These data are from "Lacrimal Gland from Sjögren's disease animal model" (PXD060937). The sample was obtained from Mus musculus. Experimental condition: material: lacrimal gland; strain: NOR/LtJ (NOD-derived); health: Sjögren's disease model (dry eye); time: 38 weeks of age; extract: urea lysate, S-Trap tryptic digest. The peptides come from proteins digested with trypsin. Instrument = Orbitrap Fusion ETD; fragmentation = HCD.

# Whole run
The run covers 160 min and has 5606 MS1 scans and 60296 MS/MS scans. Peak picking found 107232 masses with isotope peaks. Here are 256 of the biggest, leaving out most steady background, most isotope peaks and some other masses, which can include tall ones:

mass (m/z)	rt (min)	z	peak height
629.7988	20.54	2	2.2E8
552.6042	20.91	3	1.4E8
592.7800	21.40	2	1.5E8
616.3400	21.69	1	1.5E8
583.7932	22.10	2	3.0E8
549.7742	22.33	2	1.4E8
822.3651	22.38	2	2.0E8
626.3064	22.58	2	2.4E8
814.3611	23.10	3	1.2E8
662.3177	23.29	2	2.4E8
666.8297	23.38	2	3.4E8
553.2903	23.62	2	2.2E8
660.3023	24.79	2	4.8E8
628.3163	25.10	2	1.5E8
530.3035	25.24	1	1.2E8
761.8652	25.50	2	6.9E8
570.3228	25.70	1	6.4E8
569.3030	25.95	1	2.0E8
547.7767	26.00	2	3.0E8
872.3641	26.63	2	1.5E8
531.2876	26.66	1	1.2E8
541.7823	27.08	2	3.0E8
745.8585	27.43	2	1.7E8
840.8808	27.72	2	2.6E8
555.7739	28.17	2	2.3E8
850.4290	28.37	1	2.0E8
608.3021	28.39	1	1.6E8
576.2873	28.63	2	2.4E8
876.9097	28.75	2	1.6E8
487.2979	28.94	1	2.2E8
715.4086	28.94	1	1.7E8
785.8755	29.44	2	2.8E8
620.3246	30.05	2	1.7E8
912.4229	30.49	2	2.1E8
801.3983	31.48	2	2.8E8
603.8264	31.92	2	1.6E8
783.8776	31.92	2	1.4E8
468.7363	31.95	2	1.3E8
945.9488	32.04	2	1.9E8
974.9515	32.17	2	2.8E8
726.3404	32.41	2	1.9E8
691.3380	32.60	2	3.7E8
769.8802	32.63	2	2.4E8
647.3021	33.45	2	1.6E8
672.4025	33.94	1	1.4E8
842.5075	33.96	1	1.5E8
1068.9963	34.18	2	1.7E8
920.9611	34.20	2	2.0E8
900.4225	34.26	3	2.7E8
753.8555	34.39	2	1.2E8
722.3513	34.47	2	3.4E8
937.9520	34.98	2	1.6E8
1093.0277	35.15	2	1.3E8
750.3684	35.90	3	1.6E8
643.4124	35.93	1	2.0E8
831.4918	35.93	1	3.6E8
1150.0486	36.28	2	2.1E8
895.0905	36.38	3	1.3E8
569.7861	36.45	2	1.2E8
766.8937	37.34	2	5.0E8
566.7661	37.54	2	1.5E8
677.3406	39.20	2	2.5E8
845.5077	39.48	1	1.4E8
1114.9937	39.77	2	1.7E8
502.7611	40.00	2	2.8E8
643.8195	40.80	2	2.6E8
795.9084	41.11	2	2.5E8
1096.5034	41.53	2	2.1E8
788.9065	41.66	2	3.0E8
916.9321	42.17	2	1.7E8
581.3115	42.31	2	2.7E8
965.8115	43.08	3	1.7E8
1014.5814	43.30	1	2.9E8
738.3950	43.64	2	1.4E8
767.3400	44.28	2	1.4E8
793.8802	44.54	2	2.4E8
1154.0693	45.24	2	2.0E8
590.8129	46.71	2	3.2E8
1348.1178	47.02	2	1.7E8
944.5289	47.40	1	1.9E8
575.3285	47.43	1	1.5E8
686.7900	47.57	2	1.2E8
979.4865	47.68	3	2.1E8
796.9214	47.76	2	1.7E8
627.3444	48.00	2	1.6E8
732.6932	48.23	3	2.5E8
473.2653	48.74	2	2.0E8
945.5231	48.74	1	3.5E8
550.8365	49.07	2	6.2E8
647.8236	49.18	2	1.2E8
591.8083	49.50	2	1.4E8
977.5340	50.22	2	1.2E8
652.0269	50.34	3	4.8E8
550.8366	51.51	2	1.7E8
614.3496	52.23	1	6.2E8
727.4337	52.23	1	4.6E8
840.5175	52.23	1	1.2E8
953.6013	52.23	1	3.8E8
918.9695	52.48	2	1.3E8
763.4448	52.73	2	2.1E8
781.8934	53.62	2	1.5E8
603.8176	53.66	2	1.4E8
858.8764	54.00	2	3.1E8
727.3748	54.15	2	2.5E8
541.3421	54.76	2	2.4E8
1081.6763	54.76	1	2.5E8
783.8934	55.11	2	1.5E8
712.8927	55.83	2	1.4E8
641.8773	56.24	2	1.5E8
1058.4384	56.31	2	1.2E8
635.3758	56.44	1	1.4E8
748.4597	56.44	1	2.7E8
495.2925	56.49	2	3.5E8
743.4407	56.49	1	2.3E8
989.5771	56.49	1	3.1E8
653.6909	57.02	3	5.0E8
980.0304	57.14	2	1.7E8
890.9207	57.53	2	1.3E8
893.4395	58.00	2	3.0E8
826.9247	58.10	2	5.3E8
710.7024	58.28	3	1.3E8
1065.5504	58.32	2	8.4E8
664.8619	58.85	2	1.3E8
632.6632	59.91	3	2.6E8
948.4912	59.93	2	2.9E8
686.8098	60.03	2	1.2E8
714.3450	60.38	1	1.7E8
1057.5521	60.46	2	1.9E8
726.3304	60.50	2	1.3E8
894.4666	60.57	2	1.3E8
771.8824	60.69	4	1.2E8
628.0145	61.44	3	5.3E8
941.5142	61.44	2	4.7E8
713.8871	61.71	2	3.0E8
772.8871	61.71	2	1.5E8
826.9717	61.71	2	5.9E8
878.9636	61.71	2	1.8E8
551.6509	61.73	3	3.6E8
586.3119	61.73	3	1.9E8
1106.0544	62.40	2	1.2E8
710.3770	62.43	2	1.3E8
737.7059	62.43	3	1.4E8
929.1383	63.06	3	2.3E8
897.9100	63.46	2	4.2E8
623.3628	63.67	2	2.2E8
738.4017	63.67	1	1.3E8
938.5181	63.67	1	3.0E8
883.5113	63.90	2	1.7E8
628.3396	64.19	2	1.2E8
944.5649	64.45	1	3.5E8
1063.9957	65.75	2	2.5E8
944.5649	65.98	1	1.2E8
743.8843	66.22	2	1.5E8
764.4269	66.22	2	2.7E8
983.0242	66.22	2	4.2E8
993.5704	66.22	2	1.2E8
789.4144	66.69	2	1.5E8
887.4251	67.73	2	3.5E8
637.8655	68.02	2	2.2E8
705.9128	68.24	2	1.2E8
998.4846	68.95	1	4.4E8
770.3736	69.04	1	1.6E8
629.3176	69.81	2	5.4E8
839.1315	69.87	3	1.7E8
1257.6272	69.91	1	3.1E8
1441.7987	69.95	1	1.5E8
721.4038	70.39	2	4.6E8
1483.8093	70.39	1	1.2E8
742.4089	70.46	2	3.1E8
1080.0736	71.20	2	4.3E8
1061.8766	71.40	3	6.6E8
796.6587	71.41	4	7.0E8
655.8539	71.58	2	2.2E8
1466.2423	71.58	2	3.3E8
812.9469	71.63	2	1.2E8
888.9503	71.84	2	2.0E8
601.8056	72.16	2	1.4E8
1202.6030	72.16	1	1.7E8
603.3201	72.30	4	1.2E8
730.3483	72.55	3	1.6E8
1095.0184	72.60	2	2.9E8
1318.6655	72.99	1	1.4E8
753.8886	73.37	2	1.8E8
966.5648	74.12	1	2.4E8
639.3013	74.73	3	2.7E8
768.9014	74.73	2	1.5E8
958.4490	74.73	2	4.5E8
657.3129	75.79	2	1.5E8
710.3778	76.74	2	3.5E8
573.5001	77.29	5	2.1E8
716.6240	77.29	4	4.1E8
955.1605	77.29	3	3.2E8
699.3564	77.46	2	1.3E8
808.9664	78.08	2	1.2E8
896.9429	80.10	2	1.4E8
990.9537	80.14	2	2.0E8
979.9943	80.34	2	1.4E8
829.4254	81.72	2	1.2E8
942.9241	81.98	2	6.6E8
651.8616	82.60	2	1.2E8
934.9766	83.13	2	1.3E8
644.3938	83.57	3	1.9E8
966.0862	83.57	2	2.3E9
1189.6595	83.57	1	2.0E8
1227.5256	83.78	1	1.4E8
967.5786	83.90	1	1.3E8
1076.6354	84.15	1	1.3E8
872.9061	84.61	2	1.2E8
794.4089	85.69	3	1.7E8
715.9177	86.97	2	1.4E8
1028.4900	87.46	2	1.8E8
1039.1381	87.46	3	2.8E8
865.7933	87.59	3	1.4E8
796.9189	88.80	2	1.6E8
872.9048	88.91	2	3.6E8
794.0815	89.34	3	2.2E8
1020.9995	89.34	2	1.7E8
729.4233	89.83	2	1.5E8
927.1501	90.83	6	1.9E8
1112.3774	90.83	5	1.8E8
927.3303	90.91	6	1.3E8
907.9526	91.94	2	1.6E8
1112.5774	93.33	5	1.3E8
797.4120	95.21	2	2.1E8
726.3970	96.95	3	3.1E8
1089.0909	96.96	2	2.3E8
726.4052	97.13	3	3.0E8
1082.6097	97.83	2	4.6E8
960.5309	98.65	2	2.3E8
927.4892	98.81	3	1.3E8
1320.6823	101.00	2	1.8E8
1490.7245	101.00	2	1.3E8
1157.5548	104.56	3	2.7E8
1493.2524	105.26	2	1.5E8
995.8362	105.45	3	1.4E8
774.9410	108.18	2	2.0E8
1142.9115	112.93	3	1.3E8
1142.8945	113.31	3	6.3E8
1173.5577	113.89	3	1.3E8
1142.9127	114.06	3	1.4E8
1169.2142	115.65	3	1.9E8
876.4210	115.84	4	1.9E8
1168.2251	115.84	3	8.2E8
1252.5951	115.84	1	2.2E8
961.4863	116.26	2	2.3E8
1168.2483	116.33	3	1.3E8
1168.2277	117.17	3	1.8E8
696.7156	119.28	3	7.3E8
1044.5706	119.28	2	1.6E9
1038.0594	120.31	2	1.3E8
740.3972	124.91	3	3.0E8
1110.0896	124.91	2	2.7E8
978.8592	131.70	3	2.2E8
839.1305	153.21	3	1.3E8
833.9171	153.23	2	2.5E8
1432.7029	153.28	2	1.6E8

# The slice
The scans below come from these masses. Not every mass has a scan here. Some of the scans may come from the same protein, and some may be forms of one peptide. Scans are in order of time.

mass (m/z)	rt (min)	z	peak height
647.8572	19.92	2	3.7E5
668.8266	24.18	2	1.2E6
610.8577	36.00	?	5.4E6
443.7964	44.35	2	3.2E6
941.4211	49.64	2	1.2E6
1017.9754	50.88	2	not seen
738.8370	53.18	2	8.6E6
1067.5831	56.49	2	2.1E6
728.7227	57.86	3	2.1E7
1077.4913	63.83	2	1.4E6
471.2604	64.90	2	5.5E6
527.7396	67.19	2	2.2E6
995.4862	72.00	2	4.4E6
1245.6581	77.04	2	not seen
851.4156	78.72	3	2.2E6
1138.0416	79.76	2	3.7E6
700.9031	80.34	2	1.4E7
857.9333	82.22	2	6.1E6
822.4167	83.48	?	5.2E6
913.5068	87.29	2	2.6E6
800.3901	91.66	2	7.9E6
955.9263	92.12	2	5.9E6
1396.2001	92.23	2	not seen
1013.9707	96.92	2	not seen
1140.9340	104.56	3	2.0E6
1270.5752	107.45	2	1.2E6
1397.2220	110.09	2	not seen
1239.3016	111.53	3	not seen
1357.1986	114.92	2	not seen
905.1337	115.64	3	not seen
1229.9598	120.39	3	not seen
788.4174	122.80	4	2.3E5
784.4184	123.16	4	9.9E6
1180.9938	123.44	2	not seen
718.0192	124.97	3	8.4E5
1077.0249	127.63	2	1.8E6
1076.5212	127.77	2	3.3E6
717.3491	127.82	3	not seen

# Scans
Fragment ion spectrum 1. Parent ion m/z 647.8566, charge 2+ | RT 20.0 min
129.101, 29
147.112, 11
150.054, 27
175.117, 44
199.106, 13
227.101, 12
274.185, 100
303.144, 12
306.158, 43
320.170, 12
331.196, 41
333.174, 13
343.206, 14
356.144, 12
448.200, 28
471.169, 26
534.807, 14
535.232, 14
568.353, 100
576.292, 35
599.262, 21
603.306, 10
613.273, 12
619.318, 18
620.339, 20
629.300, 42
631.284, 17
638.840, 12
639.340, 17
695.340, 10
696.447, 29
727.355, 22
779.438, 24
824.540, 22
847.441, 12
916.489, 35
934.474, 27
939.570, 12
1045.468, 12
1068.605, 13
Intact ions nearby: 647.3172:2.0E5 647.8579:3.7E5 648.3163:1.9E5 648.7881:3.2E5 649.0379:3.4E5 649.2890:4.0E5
Top candidate: PEEDKKPKPAR [99%]
Source protein: Hypoxia up-regulated protein 1 (Hyou1, Q9JKR6)
Peak identities: 568.353 y5; 175.117 y1; 696.447 y6; 471.169 b4; 824.540 y7; 727.355 b6; 599.262 b5; 639.340 parent-NH3++; 534.807 y9++; 343.206 y3; 199.106 a2; 1068.605 y9; 227.101 b2; 356.144 b3; 939.570 y8

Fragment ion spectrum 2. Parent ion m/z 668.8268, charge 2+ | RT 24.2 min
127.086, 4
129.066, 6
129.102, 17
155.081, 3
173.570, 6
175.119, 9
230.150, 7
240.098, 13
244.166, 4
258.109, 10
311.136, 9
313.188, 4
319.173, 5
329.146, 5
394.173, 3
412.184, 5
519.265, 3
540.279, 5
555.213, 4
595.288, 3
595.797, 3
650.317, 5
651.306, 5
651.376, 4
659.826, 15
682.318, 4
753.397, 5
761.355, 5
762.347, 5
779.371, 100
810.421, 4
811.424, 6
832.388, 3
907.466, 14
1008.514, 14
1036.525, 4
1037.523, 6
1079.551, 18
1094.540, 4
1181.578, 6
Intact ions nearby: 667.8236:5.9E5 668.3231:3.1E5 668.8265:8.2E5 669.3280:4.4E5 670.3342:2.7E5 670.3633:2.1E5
Top candidate: EQATKPSFESGR [99%]
Source protein: RNA-binding motif protein, X chromosome (Rbmx, Q9WV02) (or a close relative)
Peak identities: 779.371 y7; 1079.551 y10; 659.826 parent-H2O++; 907.466 y8; 1008.514 y9; 240.098 b2-H2O; 258.109 b2; 311.136 b3-H2O; 175.119 y1; 230.150 int. TK; 412.184 b4-H2O; 319.173 y3; 540.279 y10++; 329.146 b3; 761.355 y7-H2O; 762.347 y7-NH3; 682.318 y6; 313.188 int. KPS; 595.288 y5; 595.797 y11-NH3++

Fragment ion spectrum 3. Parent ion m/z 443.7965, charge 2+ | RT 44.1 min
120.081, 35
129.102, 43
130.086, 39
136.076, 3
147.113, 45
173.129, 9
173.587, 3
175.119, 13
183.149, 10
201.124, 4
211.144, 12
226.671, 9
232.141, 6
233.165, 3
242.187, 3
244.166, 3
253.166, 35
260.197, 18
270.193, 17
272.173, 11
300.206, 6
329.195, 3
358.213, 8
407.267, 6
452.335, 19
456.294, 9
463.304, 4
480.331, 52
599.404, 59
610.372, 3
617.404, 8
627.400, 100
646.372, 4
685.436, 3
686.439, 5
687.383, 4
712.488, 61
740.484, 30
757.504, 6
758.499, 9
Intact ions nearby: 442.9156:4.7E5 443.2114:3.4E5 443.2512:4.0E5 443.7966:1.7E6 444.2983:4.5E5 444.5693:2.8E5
Top candidate: IRPIFLK [30%]; IRPLFLK [30%]; LRPLFIK [30%]
Leucine and isoleucine cannot be told apart here.
Source protein: Receptor expression-enhancing protein (Reep5, G3X8R0)
Peak identities under the best match: 627.400 b5; 712.488 a6; 599.404 a5; 480.331 b4; 147.113 y1; 129.102 y1-H2O; 130.086 y1-NH3; 253.166 b2-NH3; 120.081 F immonium; 740.484 b6; 452.335 a4; 260.197 y2; 270.193 b2; 211.144 int. PI; 183.149 int. PI-CO; 358.213 int. PIF; 617.404 y5; 407.267 y3; 463.304 b4-NH3; 242.187 y2-H2O; 610.372 b5-NH3

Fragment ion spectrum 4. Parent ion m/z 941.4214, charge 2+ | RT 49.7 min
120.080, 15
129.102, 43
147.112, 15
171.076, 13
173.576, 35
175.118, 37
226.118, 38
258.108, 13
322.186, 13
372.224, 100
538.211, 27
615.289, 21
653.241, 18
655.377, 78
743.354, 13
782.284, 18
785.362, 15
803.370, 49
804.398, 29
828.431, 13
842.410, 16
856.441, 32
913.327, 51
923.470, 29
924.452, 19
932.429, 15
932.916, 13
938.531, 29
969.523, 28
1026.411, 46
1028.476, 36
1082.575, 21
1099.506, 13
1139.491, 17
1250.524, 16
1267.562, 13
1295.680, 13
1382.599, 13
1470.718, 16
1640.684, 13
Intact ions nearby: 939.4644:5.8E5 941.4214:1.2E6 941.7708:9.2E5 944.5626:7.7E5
Top candidate: KLEEDQIIMEDQNC[Methylthio]K [99%]
Source protein: Myosin-9 (Myh9, Q8VDD5)
Peak identities: 913.327 y7; 1026.411 y8; 129.102 y1-H2O; 856.441 b7; 969.523 b8; 538.211 y4; 1082.575 b9-H2O; 615.289 b5; 782.284 y6; 653.241 y5; 1139.491 y9; 1250.524 y10-NH3; 147.112 y1; 785.362 b13-NH3++; 932.429 parent-H2O++; 1382.599 y11; 1267.562 y10; 743.354 b6; 1640.684 y13; 932.916 parent-NH3++

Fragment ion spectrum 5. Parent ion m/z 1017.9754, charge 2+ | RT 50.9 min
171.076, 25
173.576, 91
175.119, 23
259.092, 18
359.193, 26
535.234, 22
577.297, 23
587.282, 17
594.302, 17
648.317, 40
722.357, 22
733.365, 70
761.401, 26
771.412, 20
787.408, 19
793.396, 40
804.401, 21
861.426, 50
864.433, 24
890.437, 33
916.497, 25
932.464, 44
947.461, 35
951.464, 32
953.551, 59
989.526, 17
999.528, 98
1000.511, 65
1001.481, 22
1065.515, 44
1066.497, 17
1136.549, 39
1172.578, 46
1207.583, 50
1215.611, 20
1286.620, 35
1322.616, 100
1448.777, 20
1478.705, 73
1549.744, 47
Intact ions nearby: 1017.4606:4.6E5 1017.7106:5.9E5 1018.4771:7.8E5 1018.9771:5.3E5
Top candidate: EEVQAGVDAANSAAQQYQR [99%]
Source protein: Ras GTPase-activating-like protein IQGAP1 (Iqgap1, Q9JKF1)
Peak identities: 1322.616 y12; 1478.705 y14; 1207.583 y11; 1549.744 y15; 1065.515 y9; 793.396 y6; 1136.549 y10; 951.464 y8; 864.433 y7; 175.119 y1; 722.357 y5; 259.092 b2; 594.302 y4; 1066.497 b11-H2O

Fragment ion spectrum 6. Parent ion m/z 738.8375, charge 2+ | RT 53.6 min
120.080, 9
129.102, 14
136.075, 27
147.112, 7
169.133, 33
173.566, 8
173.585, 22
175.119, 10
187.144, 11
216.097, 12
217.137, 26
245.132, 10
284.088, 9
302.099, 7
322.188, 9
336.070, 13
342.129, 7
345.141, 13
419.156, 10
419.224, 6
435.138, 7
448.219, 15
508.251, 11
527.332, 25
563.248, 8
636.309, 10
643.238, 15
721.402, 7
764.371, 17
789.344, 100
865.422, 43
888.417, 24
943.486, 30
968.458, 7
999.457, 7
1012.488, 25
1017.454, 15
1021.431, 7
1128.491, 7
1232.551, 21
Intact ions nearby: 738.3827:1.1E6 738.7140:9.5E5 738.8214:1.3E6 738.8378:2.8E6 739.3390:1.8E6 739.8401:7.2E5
Top candidate: GC[Methylthio]EVVPDVNVSGQK [70%]
Source protein: Fermitin family homolog 3 (Fermt3, Q8K1B8), if the peptide is right
Peak identities: 943.486 y9; 129.102 y1-H2O; 336.070 b3; 435.138 b4; 147.112 y1; 419.224 y4

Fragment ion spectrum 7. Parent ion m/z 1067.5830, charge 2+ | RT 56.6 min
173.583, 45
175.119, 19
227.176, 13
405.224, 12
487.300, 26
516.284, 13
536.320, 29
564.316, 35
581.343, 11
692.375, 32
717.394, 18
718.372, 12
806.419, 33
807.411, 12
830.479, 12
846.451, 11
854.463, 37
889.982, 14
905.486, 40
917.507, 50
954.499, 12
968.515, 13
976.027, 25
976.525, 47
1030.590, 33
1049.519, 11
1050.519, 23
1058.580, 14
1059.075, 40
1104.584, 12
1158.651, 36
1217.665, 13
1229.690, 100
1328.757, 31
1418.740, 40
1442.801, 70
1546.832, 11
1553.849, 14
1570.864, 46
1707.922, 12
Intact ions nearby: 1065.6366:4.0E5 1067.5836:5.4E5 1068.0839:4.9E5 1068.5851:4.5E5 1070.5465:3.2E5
Top candidate: ILEAHQNVAQLSLTEAQLR [99%]
Source protein: Fermitin family homolog 3 (Fermt3, Q8K1B8)
Peak identities: 1229.690 y11; 1442.801 y13; 917.507 y8; 976.525 b9; 1570.864 y14; 1059.075 parent-NH3++; 905.486 b8; 854.463 y15++; 1158.651 y10; 564.316 b5; 1030.590 y9; 806.419 b7; 692.375 b6; 1328.757 y12; 536.320 a5; 487.300 y4; 175.119 y1; 717.394 y6; 1058.580 parent-H2O++; 889.982 y16++; 1217.665 b11; 227.176 b2; 830.479 y7; 954.499 y17++; 1104.584 b10; 1707.922 y15

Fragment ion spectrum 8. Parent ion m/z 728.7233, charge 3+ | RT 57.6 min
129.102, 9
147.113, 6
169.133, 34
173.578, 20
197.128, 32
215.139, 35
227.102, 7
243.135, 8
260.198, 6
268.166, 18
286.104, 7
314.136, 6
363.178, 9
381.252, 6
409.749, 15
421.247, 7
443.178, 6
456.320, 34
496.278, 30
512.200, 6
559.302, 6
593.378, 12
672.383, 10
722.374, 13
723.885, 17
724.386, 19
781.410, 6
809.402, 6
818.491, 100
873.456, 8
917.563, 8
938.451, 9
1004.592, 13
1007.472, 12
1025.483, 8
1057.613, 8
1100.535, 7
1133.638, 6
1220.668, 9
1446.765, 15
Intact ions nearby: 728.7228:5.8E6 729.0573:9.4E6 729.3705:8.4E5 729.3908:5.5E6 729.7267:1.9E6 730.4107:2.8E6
Top candidate: ELPVALDPESESVPQHPVIK [99%]
Source protein: Predicted gene 12887 (Gm12887, B1AVM1)
Peak identities: 818.491 y7; 215.139 a2; 456.320 y4; 169.133 int. PV-CO; 197.128 int. PV; 496.278 int. PVALD; 724.386 y13++ 13C; 268.166 int. PVA; 723.885 y13++; 409.749 y7++; 1446.765 y13; 1004.592 y9; 593.378 y5; 672.383 int. PQHPVI; 1220.668 y11; 363.178 int. PQH; 129.102 y1-H2O; 917.563 y8; 243.135 b2; 873.456 y16++; 421.247 b4-H2O; 227.102 int. PE; 147.113 y1; 260.198 y2; 381.252 int. LPVA; 1133.638 y10; 314.136 int. PES; 559.302 int. PQHPV; 443.178 int. PESE

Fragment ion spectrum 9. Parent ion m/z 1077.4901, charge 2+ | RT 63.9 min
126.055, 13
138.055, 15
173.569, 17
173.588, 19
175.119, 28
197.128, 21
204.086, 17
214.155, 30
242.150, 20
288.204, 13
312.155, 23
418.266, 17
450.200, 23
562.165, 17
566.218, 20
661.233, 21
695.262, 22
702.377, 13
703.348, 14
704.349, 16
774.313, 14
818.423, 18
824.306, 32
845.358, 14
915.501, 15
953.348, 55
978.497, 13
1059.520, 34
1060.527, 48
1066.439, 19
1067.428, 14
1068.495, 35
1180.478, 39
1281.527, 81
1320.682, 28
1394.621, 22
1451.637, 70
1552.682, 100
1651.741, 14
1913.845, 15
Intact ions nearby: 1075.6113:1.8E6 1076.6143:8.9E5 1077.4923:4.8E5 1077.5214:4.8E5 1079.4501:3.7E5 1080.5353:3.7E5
Top candidate: QLSSSVTGLTNIEEENC[Methylthio]QR [99%]
Source protein: Ras GTPase-activating-like protein IQGAP1 (Iqgap1, Q9JKF1)
Peak identities: 1552.682 y13; 1281.527 y10; 1451.637 y12; 953.348 y7; 1180.478 y9; 1068.495 parent-H2O++; 824.306 y6; 214.155 a2; 175.119 y1; 312.155 b3-NH3; 695.262 y5; 1394.621 y11; 566.218 y4; 242.150 b2; 1066.439 y8; 1651.741 y14

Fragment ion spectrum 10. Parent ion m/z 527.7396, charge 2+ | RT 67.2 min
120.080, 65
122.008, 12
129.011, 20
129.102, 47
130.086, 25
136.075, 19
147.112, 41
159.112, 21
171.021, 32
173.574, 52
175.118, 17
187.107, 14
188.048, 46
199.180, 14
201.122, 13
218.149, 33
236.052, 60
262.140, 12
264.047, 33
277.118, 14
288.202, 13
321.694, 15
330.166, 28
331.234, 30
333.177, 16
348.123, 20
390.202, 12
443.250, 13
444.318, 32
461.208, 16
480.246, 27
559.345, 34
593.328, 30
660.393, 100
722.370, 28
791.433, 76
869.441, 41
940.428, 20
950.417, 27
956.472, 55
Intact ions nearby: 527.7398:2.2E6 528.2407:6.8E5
Top candidate: NC[Methylthio]MTDLLAK [99%]
Source protein: Receptor expression-enhancing protein (Reep5, G3X8R0)
Peak identities: 660.393 y6; 791.433 y7; 236.052 a2; 129.102 y1-H2O; 147.112 y1; 559.345 y5; 218.149 y2; 264.047 b2; 444.318 y4; 331.234 y3; 330.166 int. TDL; 130.086 y1-NH3; 940.428 y8; 348.123 int. MTD; 461.208 int. MTDL; 321.694 y6-H2O++; 443.250 int. TDLL; 201.122 y2-NH3

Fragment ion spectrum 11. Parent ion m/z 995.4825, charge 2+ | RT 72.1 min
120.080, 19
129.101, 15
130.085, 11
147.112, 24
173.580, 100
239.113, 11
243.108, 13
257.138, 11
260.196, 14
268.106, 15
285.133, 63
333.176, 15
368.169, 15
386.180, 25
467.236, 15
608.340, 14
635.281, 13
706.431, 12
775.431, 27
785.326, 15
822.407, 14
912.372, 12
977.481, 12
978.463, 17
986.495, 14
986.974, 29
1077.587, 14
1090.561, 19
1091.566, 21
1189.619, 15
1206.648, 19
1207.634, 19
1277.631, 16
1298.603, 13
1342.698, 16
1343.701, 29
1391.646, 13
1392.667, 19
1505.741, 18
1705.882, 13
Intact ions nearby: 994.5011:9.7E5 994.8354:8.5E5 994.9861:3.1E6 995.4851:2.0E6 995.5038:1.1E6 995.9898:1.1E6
Top candidate: SMQNWHQLENLSNFIK picked at isotope +1 [75%]; SMQNWHQLEN[Deamidated]LSNFIK [10%]
Source protein: Calponin-2 (Cnn2, Q08093)
Peak identities under the best match: 1343.701 y11 13C; 147.112 y1; 120.080 F immonium; 1342.698 y11; 129.101 y1-H2O; 608.340 y5; 260.196 y2; 1077.587 y9; 912.372 b7; 130.085 y1-NH3

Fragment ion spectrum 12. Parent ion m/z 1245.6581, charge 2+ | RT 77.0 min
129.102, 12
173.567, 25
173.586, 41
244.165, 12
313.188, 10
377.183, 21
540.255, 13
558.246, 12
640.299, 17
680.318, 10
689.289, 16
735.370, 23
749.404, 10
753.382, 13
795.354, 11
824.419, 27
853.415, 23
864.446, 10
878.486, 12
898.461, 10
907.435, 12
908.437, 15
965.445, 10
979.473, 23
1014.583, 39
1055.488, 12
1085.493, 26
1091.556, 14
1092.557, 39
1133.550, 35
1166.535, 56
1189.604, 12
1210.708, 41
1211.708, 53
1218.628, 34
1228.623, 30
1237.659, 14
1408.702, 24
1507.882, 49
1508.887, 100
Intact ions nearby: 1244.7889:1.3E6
Top candidate: TFQYQDSLPSLPVPALEESLKK [60%]
Source protein: Peroxisomal carnitine O-octanoyltransferase (Crot, Q9DC50), if the peptide is right
Peak identities: 1211.708 y11 13C; 1507.882 y14; 1210.708 y11; 1014.583 y9; 377.183 b3; 540.255 b4; 129.102 y1-H2O; 965.445 b8-H2O

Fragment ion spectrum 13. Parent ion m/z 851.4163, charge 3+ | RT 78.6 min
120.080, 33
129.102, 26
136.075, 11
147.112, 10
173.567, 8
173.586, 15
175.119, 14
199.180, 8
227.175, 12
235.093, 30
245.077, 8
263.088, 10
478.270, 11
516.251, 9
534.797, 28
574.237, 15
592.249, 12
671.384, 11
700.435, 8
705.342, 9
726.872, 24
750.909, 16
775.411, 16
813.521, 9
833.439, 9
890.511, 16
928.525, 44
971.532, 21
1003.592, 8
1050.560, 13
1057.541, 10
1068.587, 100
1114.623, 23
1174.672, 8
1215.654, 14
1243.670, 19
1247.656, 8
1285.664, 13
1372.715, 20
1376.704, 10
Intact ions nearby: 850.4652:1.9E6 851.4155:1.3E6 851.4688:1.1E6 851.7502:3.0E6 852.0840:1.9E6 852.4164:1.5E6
Top candidate: C[Methylthio]LQSGVLFQDEAFPPVSHSLGFK [90%]
Source protein: Calpain-1 catalytic subunit (Capn1, O35350)
Peak identities: 1068.587 y10; 120.080 F immonium; 235.093 a2; 534.797 y10++; 129.102 y1-H2O; 971.532 y9; 775.411 y7; 1215.654 y11; 147.112 y1; 263.088 b2; 245.077 b2-H2O

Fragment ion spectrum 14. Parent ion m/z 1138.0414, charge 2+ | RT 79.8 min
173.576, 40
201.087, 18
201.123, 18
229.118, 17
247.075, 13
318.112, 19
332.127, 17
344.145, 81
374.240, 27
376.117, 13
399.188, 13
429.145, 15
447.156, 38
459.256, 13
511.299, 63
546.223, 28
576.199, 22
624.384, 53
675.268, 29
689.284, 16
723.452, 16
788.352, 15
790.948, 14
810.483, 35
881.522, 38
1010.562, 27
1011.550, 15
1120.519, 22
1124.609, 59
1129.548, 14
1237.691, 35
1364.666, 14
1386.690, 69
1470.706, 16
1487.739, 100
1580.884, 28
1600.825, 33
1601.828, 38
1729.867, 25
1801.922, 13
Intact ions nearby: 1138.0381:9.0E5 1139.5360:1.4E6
Top candidate: VEDMAELTC[Methylthio]LNEASVLHNLK [99%]
Source protein: Myosin-9 (Myh9, Q8VDD5) (or a close relative)
Peak identities: 1487.739 y13; 344.145 b3; 1386.690 y12; 511.299 y4; 1124.609 y10; 624.384 y5; 1601.828 y14 13C; 447.156 int. EDMA; 881.522 y8; 810.483 y7; 1237.691 y11; 1600.825 y14; 675.268 b6; 546.223 b5; 1010.562 y9; 374.240 y3; 1729.867 y15; 318.112 int. DMA; 201.087 int. AE; 201.123 a2; 229.118 b2; 332.127 int. MAE; 723.452 y6; 1470.706 y13-NH3; 788.352 b7; 376.117 int. EDM; 247.075 int. DM

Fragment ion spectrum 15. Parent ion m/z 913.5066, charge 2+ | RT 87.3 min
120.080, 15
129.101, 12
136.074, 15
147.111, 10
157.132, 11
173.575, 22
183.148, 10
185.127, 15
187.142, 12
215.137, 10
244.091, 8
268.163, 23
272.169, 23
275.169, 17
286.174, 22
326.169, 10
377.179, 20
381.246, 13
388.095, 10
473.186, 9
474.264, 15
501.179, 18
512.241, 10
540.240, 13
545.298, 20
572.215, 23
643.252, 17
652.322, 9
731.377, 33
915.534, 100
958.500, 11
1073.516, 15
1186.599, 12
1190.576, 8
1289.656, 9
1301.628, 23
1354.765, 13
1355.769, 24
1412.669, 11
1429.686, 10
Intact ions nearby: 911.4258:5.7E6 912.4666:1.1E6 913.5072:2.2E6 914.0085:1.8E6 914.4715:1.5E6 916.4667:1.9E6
Top candidate: unknown

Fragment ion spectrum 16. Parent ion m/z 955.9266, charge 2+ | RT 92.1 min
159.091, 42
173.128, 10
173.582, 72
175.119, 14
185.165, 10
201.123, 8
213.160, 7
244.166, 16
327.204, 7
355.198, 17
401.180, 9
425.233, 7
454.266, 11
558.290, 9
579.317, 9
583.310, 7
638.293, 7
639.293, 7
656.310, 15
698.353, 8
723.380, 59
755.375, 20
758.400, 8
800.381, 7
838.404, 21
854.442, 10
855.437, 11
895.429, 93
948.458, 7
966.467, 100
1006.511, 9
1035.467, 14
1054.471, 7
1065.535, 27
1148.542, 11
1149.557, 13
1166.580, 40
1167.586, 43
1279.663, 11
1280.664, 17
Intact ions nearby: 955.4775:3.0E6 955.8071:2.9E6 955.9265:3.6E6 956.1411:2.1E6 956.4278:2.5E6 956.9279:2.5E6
Top candidate: VLDAC[Methylthio]SQLC[Methylthio]QSLAQDPK [90%]
Source protein: Predicted gene 12887 (Gm12887, B1AVM1)
Peak identities: 244.166 y2; 1035.467 y9; 1148.542 y10; 185.165 a2; 558.290 y5; 758.400 y7; 213.160 b2

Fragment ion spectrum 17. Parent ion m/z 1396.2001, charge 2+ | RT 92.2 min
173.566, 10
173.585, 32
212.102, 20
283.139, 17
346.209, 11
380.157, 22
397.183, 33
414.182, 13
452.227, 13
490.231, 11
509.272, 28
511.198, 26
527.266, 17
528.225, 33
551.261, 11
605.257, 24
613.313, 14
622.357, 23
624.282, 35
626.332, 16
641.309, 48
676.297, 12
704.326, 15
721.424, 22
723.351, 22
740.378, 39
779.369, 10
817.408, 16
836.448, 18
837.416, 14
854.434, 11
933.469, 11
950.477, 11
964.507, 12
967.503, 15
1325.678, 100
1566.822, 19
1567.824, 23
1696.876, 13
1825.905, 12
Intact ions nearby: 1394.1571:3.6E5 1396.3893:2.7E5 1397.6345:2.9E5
Top candidate: NPNAMLVNLEEGLAPTYQDVLYQAK [99%]
Source protein: Ras GTPase-activating-like protein IQGAP1 (Iqgap1, Q9JKF1)
Peak identities: 1325.678 y11; 641.309 b6; 740.378 b7; 624.282 b6-NH3; 397.183 b4; 528.225 b5; 509.272 y4; 511.198 b5-NH3; 605.257 int. PTYQD; 1567.824 y14 13C; 622.357 y5; 721.424 y6; 380.157 b4-NH3; 723.351 b7-NH3; 212.102 b2; 1566.822 y14; 836.448 y7; 527.266 int. PNAML; 283.139 int. PNA; 626.332 int. PNAMLV; 967.503 b9; 704.326 int. PTYQDV; 613.313 a6; 414.182 int. PNAM; 964.507 y8; 346.209 y3; 490.231 int. PTYQ; 950.477 b9-NH3

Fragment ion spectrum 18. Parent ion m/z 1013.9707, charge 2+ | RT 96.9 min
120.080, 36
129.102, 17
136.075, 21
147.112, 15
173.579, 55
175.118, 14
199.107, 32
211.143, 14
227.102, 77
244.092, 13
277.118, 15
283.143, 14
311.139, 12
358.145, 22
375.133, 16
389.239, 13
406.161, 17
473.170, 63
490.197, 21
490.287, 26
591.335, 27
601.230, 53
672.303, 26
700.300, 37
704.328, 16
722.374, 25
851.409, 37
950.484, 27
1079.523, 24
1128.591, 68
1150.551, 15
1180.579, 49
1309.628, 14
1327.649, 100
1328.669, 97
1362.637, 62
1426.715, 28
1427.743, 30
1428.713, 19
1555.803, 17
Top candidate: PEMDQVFTEVEMTTLEK [99%]
Source protein: Hypoxia up-regulated protein 1 (Hyou1, Q9JKR6)
Peak identities: 1327.649 y11; 227.102 b2; 473.170 b4; 601.230 b5; 1180.579 y10; 851.409 y7; 700.300 b6; 120.080 F immonium; 199.107 a2; 1426.715 y12; 950.484 y8; 591.335 y5; 490.287 y4; 672.303 a6; 722.374 y6; 1079.523 y9; 358.145 b3; 129.102 y1-H2O; 375.133 int. MDQ; 147.112 y1; 1309.628 y11-H2O; 244.092 int. DQ; 389.239 y3

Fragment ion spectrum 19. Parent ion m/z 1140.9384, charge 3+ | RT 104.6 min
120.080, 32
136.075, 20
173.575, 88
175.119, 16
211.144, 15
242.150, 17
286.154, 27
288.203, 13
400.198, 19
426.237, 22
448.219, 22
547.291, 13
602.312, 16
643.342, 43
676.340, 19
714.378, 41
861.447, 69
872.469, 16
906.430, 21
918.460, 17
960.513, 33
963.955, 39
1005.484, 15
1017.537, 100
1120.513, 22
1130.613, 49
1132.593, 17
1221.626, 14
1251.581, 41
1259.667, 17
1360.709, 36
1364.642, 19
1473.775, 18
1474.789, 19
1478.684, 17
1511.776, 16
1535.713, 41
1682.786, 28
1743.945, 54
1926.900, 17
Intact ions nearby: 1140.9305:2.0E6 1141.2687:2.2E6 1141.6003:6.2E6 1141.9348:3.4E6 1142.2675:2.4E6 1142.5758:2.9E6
Top candidate: VWNPAFDVTPHELITGGIITELGVFAPEELR [90%]
Source protein: Methylthioribose-1-phosphate isomerase (Mri1, Q9CQT1)
Peak identities: 1017.537 y9; 861.447 y7; 1130.613 y10; 643.342 y5; 714.378 y6; 1360.709 y12; 960.513 y8; 120.080 F immonium; 286.154 b2; 400.198 b3; 1259.667 y11; 175.119 y1; 288.203 y2

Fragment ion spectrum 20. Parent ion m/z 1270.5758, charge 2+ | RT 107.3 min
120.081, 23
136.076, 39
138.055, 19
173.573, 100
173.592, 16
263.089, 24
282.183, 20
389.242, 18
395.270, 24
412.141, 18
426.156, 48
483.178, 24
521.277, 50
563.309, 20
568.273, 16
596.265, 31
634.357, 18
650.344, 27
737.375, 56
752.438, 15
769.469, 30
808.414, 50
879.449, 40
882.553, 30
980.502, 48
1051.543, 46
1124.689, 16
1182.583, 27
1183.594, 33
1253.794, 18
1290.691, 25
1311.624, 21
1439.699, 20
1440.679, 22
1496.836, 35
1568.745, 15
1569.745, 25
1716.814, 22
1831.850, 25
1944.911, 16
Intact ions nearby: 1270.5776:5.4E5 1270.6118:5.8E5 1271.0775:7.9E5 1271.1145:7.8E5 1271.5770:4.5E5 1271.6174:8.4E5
Top candidate: unknown

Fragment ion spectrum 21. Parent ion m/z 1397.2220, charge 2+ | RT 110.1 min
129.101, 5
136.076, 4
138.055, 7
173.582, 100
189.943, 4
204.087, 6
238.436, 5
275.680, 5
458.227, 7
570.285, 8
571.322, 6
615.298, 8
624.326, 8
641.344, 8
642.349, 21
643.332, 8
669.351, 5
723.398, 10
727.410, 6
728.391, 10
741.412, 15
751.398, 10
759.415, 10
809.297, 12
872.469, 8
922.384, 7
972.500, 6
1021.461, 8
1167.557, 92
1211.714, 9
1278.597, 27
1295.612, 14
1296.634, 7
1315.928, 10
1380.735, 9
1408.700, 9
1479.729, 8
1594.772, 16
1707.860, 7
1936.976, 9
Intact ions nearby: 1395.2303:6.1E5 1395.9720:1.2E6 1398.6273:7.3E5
Top candidate: TISSSLAVVDLIDAIQPGC[Methylthio]INYDLVK [90%]
Source protein: Plastin-3 (Pls3, Q99K51)
Peak identities: 1167.557 y10; 1278.597 y11-NH3; 642.349 b7-H2O; 1594.772 y14; 741.412 b8-H2O; 1295.612 y11; 751.398 y6; 759.415 b8; 1408.700 y12; 1479.729 y13; 1707.860 y15; 458.227 b5-H2O; 129.101 y1-H2O; 136.076 Y immonium

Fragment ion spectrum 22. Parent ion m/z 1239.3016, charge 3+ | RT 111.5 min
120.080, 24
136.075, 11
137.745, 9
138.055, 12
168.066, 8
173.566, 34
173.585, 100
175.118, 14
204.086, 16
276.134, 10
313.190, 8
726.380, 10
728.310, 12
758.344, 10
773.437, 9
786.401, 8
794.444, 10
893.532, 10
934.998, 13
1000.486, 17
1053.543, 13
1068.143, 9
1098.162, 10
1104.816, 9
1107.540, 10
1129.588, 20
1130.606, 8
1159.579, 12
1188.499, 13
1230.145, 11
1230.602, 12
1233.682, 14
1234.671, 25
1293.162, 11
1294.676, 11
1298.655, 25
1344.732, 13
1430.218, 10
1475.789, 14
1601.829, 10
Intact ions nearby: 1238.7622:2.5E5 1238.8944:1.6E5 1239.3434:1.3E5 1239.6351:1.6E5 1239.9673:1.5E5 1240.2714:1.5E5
Top candidate: none found

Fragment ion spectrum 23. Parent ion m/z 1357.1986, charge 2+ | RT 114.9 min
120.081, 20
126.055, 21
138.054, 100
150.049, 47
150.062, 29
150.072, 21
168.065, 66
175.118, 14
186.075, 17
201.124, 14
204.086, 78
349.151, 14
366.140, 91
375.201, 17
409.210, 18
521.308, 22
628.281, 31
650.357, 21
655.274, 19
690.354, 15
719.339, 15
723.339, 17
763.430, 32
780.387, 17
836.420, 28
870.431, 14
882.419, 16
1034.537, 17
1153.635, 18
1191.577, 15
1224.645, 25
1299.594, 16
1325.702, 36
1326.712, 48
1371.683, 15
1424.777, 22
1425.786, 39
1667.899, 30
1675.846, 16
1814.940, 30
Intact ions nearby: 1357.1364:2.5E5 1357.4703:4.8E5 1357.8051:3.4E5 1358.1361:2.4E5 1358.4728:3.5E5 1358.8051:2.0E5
Top candidate: ILSGQDEGVFGWVTANYLLENFIK [90%]
Source protein: Ectonucleoside triphosphate diphosphohydrolase 2 (Entpd2, O55026)
Peak identities: 1326.712 y11 13C; 1325.702 y11; 763.430 y6; 1814.940 y15; 1667.899 y14; 1224.645 y10; 1424.777 y12; 521.308 y4; 650.357 y5; 120.081 F immonium; 1153.635 y9; 375.201 int. NFI; 882.419 b9-NH3; 1371.683 b13-NH3; 1191.577 y21-H2O++; 349.151 int. ANY

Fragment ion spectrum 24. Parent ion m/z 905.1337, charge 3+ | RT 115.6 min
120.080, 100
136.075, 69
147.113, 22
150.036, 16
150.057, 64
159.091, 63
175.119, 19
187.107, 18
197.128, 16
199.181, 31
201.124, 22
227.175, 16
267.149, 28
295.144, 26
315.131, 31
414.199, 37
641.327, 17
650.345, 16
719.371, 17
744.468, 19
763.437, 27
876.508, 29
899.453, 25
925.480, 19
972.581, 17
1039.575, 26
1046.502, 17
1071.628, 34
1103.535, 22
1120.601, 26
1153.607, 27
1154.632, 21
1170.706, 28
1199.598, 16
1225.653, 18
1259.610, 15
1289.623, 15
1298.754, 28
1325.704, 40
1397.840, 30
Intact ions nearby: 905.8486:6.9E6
The same neutral mass as scan 23, in a different charge state. The peaks in common include that scan's y5, y6 and y11.
Top candidate: ILSGQDEGVFGWVTANYLLENFIK [99%]
Source protein: Ectonucleoside triphosphate diphosphohydrolase 2 (Entpd2, O55026)
Peak identities: 120.080 F immonium; 136.075 Y immonium; 159.091 W immonium; 1325.704 y11; 199.181 a2; 876.508 y7; 763.437 y6; 1153.607 y9; 1039.575 y8; 899.453 b9; 147.113 y1; 201.124 int. LS; 1103.535 b11; 1046.502 b10; 650.345 y5; 227.175 b2; 1289.623 b12
Probably co-isolated: DAQVVQVVLDGLSNILK/2 at m/z 906.02, with 315.131 b3; 414.199 b4; 641.327 b6; 1170.706 y11; 1397.840 y13

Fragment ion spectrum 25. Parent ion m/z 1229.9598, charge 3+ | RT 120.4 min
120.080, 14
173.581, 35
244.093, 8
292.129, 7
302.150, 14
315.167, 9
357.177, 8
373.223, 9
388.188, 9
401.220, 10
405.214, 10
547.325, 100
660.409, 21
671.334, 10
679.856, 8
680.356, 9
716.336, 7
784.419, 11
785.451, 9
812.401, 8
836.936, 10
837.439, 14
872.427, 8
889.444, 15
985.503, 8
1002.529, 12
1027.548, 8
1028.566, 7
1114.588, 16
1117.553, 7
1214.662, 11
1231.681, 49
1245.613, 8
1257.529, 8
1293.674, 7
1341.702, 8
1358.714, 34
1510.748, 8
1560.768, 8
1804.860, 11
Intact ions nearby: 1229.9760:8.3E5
Top candidate: QYLAQEGVIDQISNIIVGADSDPFSGFYLPGFVK [90%]
Source protein: 26S proteasome non-ATPase regulatory subunit 5 (Psmd5, Q8BJY1)
Peak identities: 547.325 y5; 1358.714 b12; 660.409 y6; 1114.588 y10; 889.444 b8; 302.150 int. PGF; 120.080 F immonium; 1002.529 b9; 401.220 int. PGFV; 405.214 b3; 388.188 b3-NH3; 315.167 int. ISN; 680.356 y12++ 13C; 357.177 int. IDQ; 1027.548 y9; 985.503 b9-NH3; 872.427 b8-NH3; 244.093 int. DQ; 1245.613 b11; 1560.768 y14; 679.856 y12++; 1341.702 y12-NH3; 292.129 b2; 1117.553 b10; 716.336 b6-NH3

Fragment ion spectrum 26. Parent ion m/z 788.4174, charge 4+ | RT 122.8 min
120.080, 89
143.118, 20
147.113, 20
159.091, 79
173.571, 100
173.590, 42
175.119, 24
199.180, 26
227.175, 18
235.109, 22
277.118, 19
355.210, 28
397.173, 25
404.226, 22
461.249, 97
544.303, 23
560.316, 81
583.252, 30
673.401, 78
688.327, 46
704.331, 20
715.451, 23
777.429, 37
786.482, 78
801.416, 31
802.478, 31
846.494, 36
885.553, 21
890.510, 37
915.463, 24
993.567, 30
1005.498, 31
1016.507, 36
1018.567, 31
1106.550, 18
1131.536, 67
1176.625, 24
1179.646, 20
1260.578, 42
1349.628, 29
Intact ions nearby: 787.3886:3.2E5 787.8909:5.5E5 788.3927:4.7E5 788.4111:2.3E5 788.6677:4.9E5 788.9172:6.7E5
Top candidate: VPGPVQQALQSAEM[Oxidation]SLDQIEQVILVGGATR [90%]
Source protein: Hypoxia up-regulated protein 1 (Hyou1, Q9JKR6)
Peak identities: 461.249 y5; 560.316 y6; 673.401 y7; 786.482 y8; 777.429 b8; 890.510 b9; 1018.567 b10; 175.119 y1; 404.226 y4; 885.553 y9

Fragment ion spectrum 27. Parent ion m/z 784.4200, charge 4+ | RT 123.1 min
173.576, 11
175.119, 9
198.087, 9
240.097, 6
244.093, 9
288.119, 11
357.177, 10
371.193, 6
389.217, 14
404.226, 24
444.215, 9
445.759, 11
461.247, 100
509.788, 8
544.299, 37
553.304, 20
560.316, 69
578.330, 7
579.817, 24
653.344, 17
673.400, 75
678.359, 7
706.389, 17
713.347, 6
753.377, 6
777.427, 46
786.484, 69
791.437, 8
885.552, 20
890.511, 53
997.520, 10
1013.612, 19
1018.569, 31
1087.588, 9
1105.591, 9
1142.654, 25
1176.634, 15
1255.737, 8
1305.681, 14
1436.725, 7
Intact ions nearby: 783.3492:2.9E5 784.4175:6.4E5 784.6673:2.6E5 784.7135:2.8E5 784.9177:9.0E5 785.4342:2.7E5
Against scan 26, this peptide measures about 15.99 Da lighter. Recurring here: scan 26's b10, y1, y4, y5, y6, y7, y8 and y9.
Top candidate: VPGPVQQALQSAEMSLDQIEQVILVGGATR [70%]; PVGPVQQALQSAEMSLDQIEQVILVGGATR [25%]
Two adjacent residues could be the other way round.
Source protein: Hypoxia up-regulated protein 1 (Hyou1, Q9JKR6), if the peptide is right
Peak identities under the best match: 461.247 y5; 673.400 y7; 560.316 y6; 786.484 y8; 890.511 b9; 777.427 b8; 1018.569 b10; 1142.654 y11; 404.226 y4; 885.552 y9; 1013.612 y10; 706.389 b7; 1176.634 b12; 1305.681 b13; 288.119 int. SAE; 357.177 int. LDQ; 1087.588 b11-H2O; 1105.591 b11; 244.093 int. DQ; 175.119 y1; 1255.737 y12; 578.330 b6; 1436.725 b14; 371.193 int. QIE

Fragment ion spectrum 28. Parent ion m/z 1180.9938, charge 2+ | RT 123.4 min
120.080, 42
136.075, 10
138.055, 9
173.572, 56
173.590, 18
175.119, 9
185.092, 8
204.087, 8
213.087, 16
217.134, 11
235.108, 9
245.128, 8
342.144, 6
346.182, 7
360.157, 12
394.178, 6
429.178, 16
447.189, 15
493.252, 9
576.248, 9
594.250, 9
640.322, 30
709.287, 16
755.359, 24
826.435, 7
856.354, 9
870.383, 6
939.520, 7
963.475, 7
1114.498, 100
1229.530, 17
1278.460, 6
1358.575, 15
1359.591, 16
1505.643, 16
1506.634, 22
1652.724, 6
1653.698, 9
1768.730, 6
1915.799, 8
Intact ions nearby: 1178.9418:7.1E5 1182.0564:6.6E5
Top candidate: DPFSFDFFEDPFDDFFGNR [99%]
Source protein: DnaJ homolog subfamily B member 6 (Dnajb6, O54946)
Peak identities: 1114.498 y9; 120.080 F immonium; 640.322 y5; 755.359 y6; 1506.634 y12 13C; 1229.530 y10; 429.178 b4-H2O; 213.087 b2; 1505.643 y12; 709.287 b6; 447.189 b4; 1358.575 y11; 360.157 b3; 217.134 int. PF-CO; 576.248 b5-H2O; 175.119 y1; 493.252 y4; 235.108 int. FS; 594.250 b5; 856.354 b7; 185.092 a2; 245.128 int. PF; 346.182 y3; 870.383 y7; 342.144 b3-H2O; 1652.724 y13

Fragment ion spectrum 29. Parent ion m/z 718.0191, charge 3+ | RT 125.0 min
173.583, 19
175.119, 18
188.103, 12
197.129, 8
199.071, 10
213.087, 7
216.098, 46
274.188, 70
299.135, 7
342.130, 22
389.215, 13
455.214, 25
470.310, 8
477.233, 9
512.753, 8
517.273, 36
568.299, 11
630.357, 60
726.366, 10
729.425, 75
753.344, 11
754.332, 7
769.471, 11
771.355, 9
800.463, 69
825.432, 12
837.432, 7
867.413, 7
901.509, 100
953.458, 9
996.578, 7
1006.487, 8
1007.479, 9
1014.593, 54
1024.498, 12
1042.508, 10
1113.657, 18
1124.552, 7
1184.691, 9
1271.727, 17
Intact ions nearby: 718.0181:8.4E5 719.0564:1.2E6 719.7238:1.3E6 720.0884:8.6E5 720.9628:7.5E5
Top candidate: unassigned

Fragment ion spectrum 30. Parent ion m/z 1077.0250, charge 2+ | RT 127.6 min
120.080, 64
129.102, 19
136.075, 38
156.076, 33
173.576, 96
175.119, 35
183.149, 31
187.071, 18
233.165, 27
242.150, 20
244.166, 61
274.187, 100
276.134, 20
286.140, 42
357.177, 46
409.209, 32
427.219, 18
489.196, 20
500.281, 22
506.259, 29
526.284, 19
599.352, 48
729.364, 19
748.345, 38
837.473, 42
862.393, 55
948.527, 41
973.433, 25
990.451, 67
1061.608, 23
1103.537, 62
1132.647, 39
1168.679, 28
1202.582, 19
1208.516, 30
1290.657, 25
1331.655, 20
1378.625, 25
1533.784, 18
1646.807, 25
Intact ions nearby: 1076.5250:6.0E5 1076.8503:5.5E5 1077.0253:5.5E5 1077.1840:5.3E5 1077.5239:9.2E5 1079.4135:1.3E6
Top candidate: DAVALC[Methylthio]ELFNWLEQEVPK picked at isotope +3 [60%]
Source protein: Xaa-Pro aminopeptidase 1 (Xpnpep1, Q6P1B1), if the peptide is right
Peak identities: 990.451 b9-H2O; 120.080 F immonium; 244.166 y2; 357.177 b4; 286.140 b3; 242.150 int. AVA; 129.102 y1-H2O; 187.071 b2

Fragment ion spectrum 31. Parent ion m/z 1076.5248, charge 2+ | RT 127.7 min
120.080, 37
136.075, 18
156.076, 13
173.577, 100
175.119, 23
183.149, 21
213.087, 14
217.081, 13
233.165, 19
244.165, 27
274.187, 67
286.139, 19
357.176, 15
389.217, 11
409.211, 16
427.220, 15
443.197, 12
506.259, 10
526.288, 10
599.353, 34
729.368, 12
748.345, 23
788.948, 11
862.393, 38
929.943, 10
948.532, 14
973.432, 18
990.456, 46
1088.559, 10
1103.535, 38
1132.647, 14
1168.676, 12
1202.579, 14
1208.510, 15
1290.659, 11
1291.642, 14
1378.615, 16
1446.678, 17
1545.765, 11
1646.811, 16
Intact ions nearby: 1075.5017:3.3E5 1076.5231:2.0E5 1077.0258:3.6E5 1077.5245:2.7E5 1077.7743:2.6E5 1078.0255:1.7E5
Top candidate: DAVALC[Methylthio]ELFNWLEQEVPK picked at isotope +2 [35%]
Source protein: Xaa-Pro aminopeptidase 1 (Xpnpep1, Q6P1B1), if the peptide is right
Peak identities: 990.456 b9-H2O; 120.080 F immonium; 244.165 y2; 286.139 b3; 357.176 b4; 729.368 y6

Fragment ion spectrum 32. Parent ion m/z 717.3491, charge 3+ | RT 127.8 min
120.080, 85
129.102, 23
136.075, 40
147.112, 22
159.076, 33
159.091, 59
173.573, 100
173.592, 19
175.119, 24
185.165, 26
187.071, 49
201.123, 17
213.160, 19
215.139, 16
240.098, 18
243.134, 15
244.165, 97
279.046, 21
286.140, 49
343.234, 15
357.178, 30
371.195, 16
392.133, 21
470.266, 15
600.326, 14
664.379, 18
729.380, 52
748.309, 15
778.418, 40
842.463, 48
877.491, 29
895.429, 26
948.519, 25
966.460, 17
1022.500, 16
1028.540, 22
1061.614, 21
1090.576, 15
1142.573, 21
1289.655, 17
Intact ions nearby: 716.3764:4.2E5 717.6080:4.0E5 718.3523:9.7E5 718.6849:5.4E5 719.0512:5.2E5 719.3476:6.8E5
Top candidate: DAVALC[Methylthio]ELFNWLEQEVPK [99%]
Source protein: Xaa-Pro aminopeptidase 1 (Xpnpep1, Q6P1B1)
Peak identities: 244.165 y2; 120.080 F immonium; 159.091 W immonium; 729.380 y6; 286.140 b3; 187.071 b2; 842.463 y7; 159.076 a2; 357.178 b4; 129.102 y1-H2O; 1028.540 y8; 147.112 y1; 279.046 int. C[Methylthio]E; 1142.573 y9; 392.133 int. LC[Methylthio]E; 1289.655 y10; 215.139 int. EL-CO; 371.195 int. LEQ; 343.234 y3; 243.134 int. EL; 748.309 b7; 470.266 b5; 600.326 y5
Probably co-isolated: EANFEENWAIAVNYLAAAR/3 at m/z 718.02, with 175.119 y1; 664.379 y6; 778.418 y7; 877.491 y8; 948.519 y9; 1061.614 y10

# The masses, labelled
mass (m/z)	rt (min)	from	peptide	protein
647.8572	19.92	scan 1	PEEDKKPKPAR	Hyou1
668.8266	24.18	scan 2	EQATKPSFESGR	Rbmx (or a close relative)
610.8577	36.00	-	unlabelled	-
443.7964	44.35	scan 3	IRPIFLK (I or L uncertain)	Reep5
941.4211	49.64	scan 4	KLEEDQIIMEDQNC[Methylthio]K	Myh9
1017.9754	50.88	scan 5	EEVQAGVDAANSAAQQYQR	Iqgap1
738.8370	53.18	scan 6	GC[Methylthio]EVVPDVNVSGQK (uncertain)	Fermt3, if the peptide is right
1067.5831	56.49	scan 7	ILEAHQNVAQLSLTEAQLR	Fermt3
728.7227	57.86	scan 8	ELPVALDPESESVPQHPVIK	Predicted gene 12887 (B1AVM1)
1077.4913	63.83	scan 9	QLSSSVTGLTNIEEENC[Methylthio]QR	Iqgap1
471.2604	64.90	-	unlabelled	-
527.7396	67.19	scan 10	NC[Methylthio]MTDLLAK	Reep5
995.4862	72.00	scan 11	SMQNWHQLENLSNFIK picked at isotope +1 (modification uncertain)	Cnn2
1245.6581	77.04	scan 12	TFQYQDSLPSLPVPALEESLKK (uncertain)	Crot, if the peptide is right
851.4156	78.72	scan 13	C[Methylthio]LQSGVLFQDEAFPPVSHSLGFK	Capn1
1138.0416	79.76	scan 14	VEDMAELTC[Methylthio]LNEASVLHNLK	Myh9 (or a close relative)
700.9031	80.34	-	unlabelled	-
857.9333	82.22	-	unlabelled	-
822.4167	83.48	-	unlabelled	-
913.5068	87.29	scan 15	unlabelled	-
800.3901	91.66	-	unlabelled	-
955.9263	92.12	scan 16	VLDAC[Methylthio]SQLC[Methylthio]QSLAQDPK	Predicted gene 12887 (B1AVM1)
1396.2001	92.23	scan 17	NPNAMLVNLEEGLAPTYQDVLYQAK	Iqgap1
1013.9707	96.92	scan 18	PEMDQVFTEVEMTTLEK	Hyou1
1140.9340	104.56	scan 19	VWNPAFDVTPHELITGGIITELGVFAPEELR	Mri1
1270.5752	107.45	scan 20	unlabelled	-
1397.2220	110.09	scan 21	TISSSLAVVDLIDAIQPGC[Methylthio]INYDLVK	Pls3
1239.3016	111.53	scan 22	unlabelled	-
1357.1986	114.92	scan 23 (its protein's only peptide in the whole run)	ILSGQDEGVFGWVTANYLLENFIK	Entpd2 (rests on one peptide)
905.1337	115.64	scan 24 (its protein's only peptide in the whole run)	ILSGQDEGVFGWVTANYLLENFIK	Entpd2 (rests on one peptide)
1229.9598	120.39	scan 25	QYLAQEGVIDQISNIIVGADSDPFSGFYLPGFVK	Psmd5
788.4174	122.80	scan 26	VPGPVQQALQSAEM[Oxidation]SLDQIEQVILVGGATR	Hyou1
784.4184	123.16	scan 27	VPGPVQQALQSAEMSLDQIEQVILVGGATR (uncertain)	Hyou1, if the peptide is right
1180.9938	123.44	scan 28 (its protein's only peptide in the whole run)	DPFSFDFFEDPFDDFFGNR	Dnajb6 (rests on one peptide)
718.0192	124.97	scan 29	unlabelled	-
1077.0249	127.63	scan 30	DAVALC[Methylthio]ELFNWLEQEVPK picked at isotope +3 (uncertain)	Xpnpep1, if the peptide is right
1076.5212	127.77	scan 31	DAVALC[Methylthio]ELFNWLEQEVPK picked at isotope +2 (only a guess)	Xpnpep1, if the peptide is right
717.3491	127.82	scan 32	DAVALC[Methylthio]ELFNWLEQEVPK	Xpnpep1

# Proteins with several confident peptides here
- Scans 1, 18 and 26: 3 peptides of Hypoxia up-regulated protein 1 (Hyou1, Q9JKR6). These scans cover residues 359-388, 681-691 and 843-859 of its 999 residues. Scan 27 may belong here too.
- Scans 3 and 10: 2 peptides of Receptor expression-enhancing protein (Reep5, G3X8R0). These scans cover residues 17-25 and 141-147 of its 189 residues.
- Scans 4 and 14: 2 peptides of Myosin-9 (Myh9, Q8VDD5). These scans cover residues 83-102 and 975-989 of its 1960 residues. 1 of the peptides could also come from a close relative.
- Scans 5, 9 and 17: 3 peptides of Ras GTPase-activating-like protein IQGAP1 (Iqgap1, Q9JKF1). These scans cover residues 242-266, 369-387 and 478-496 of its 1657 residues.
- Scans 8 and 16: 2 peptides of Predicted gene 12887 (Gm12887, B1AVM1). These scans cover residues 22-41 and 83-99 of its 119 residues.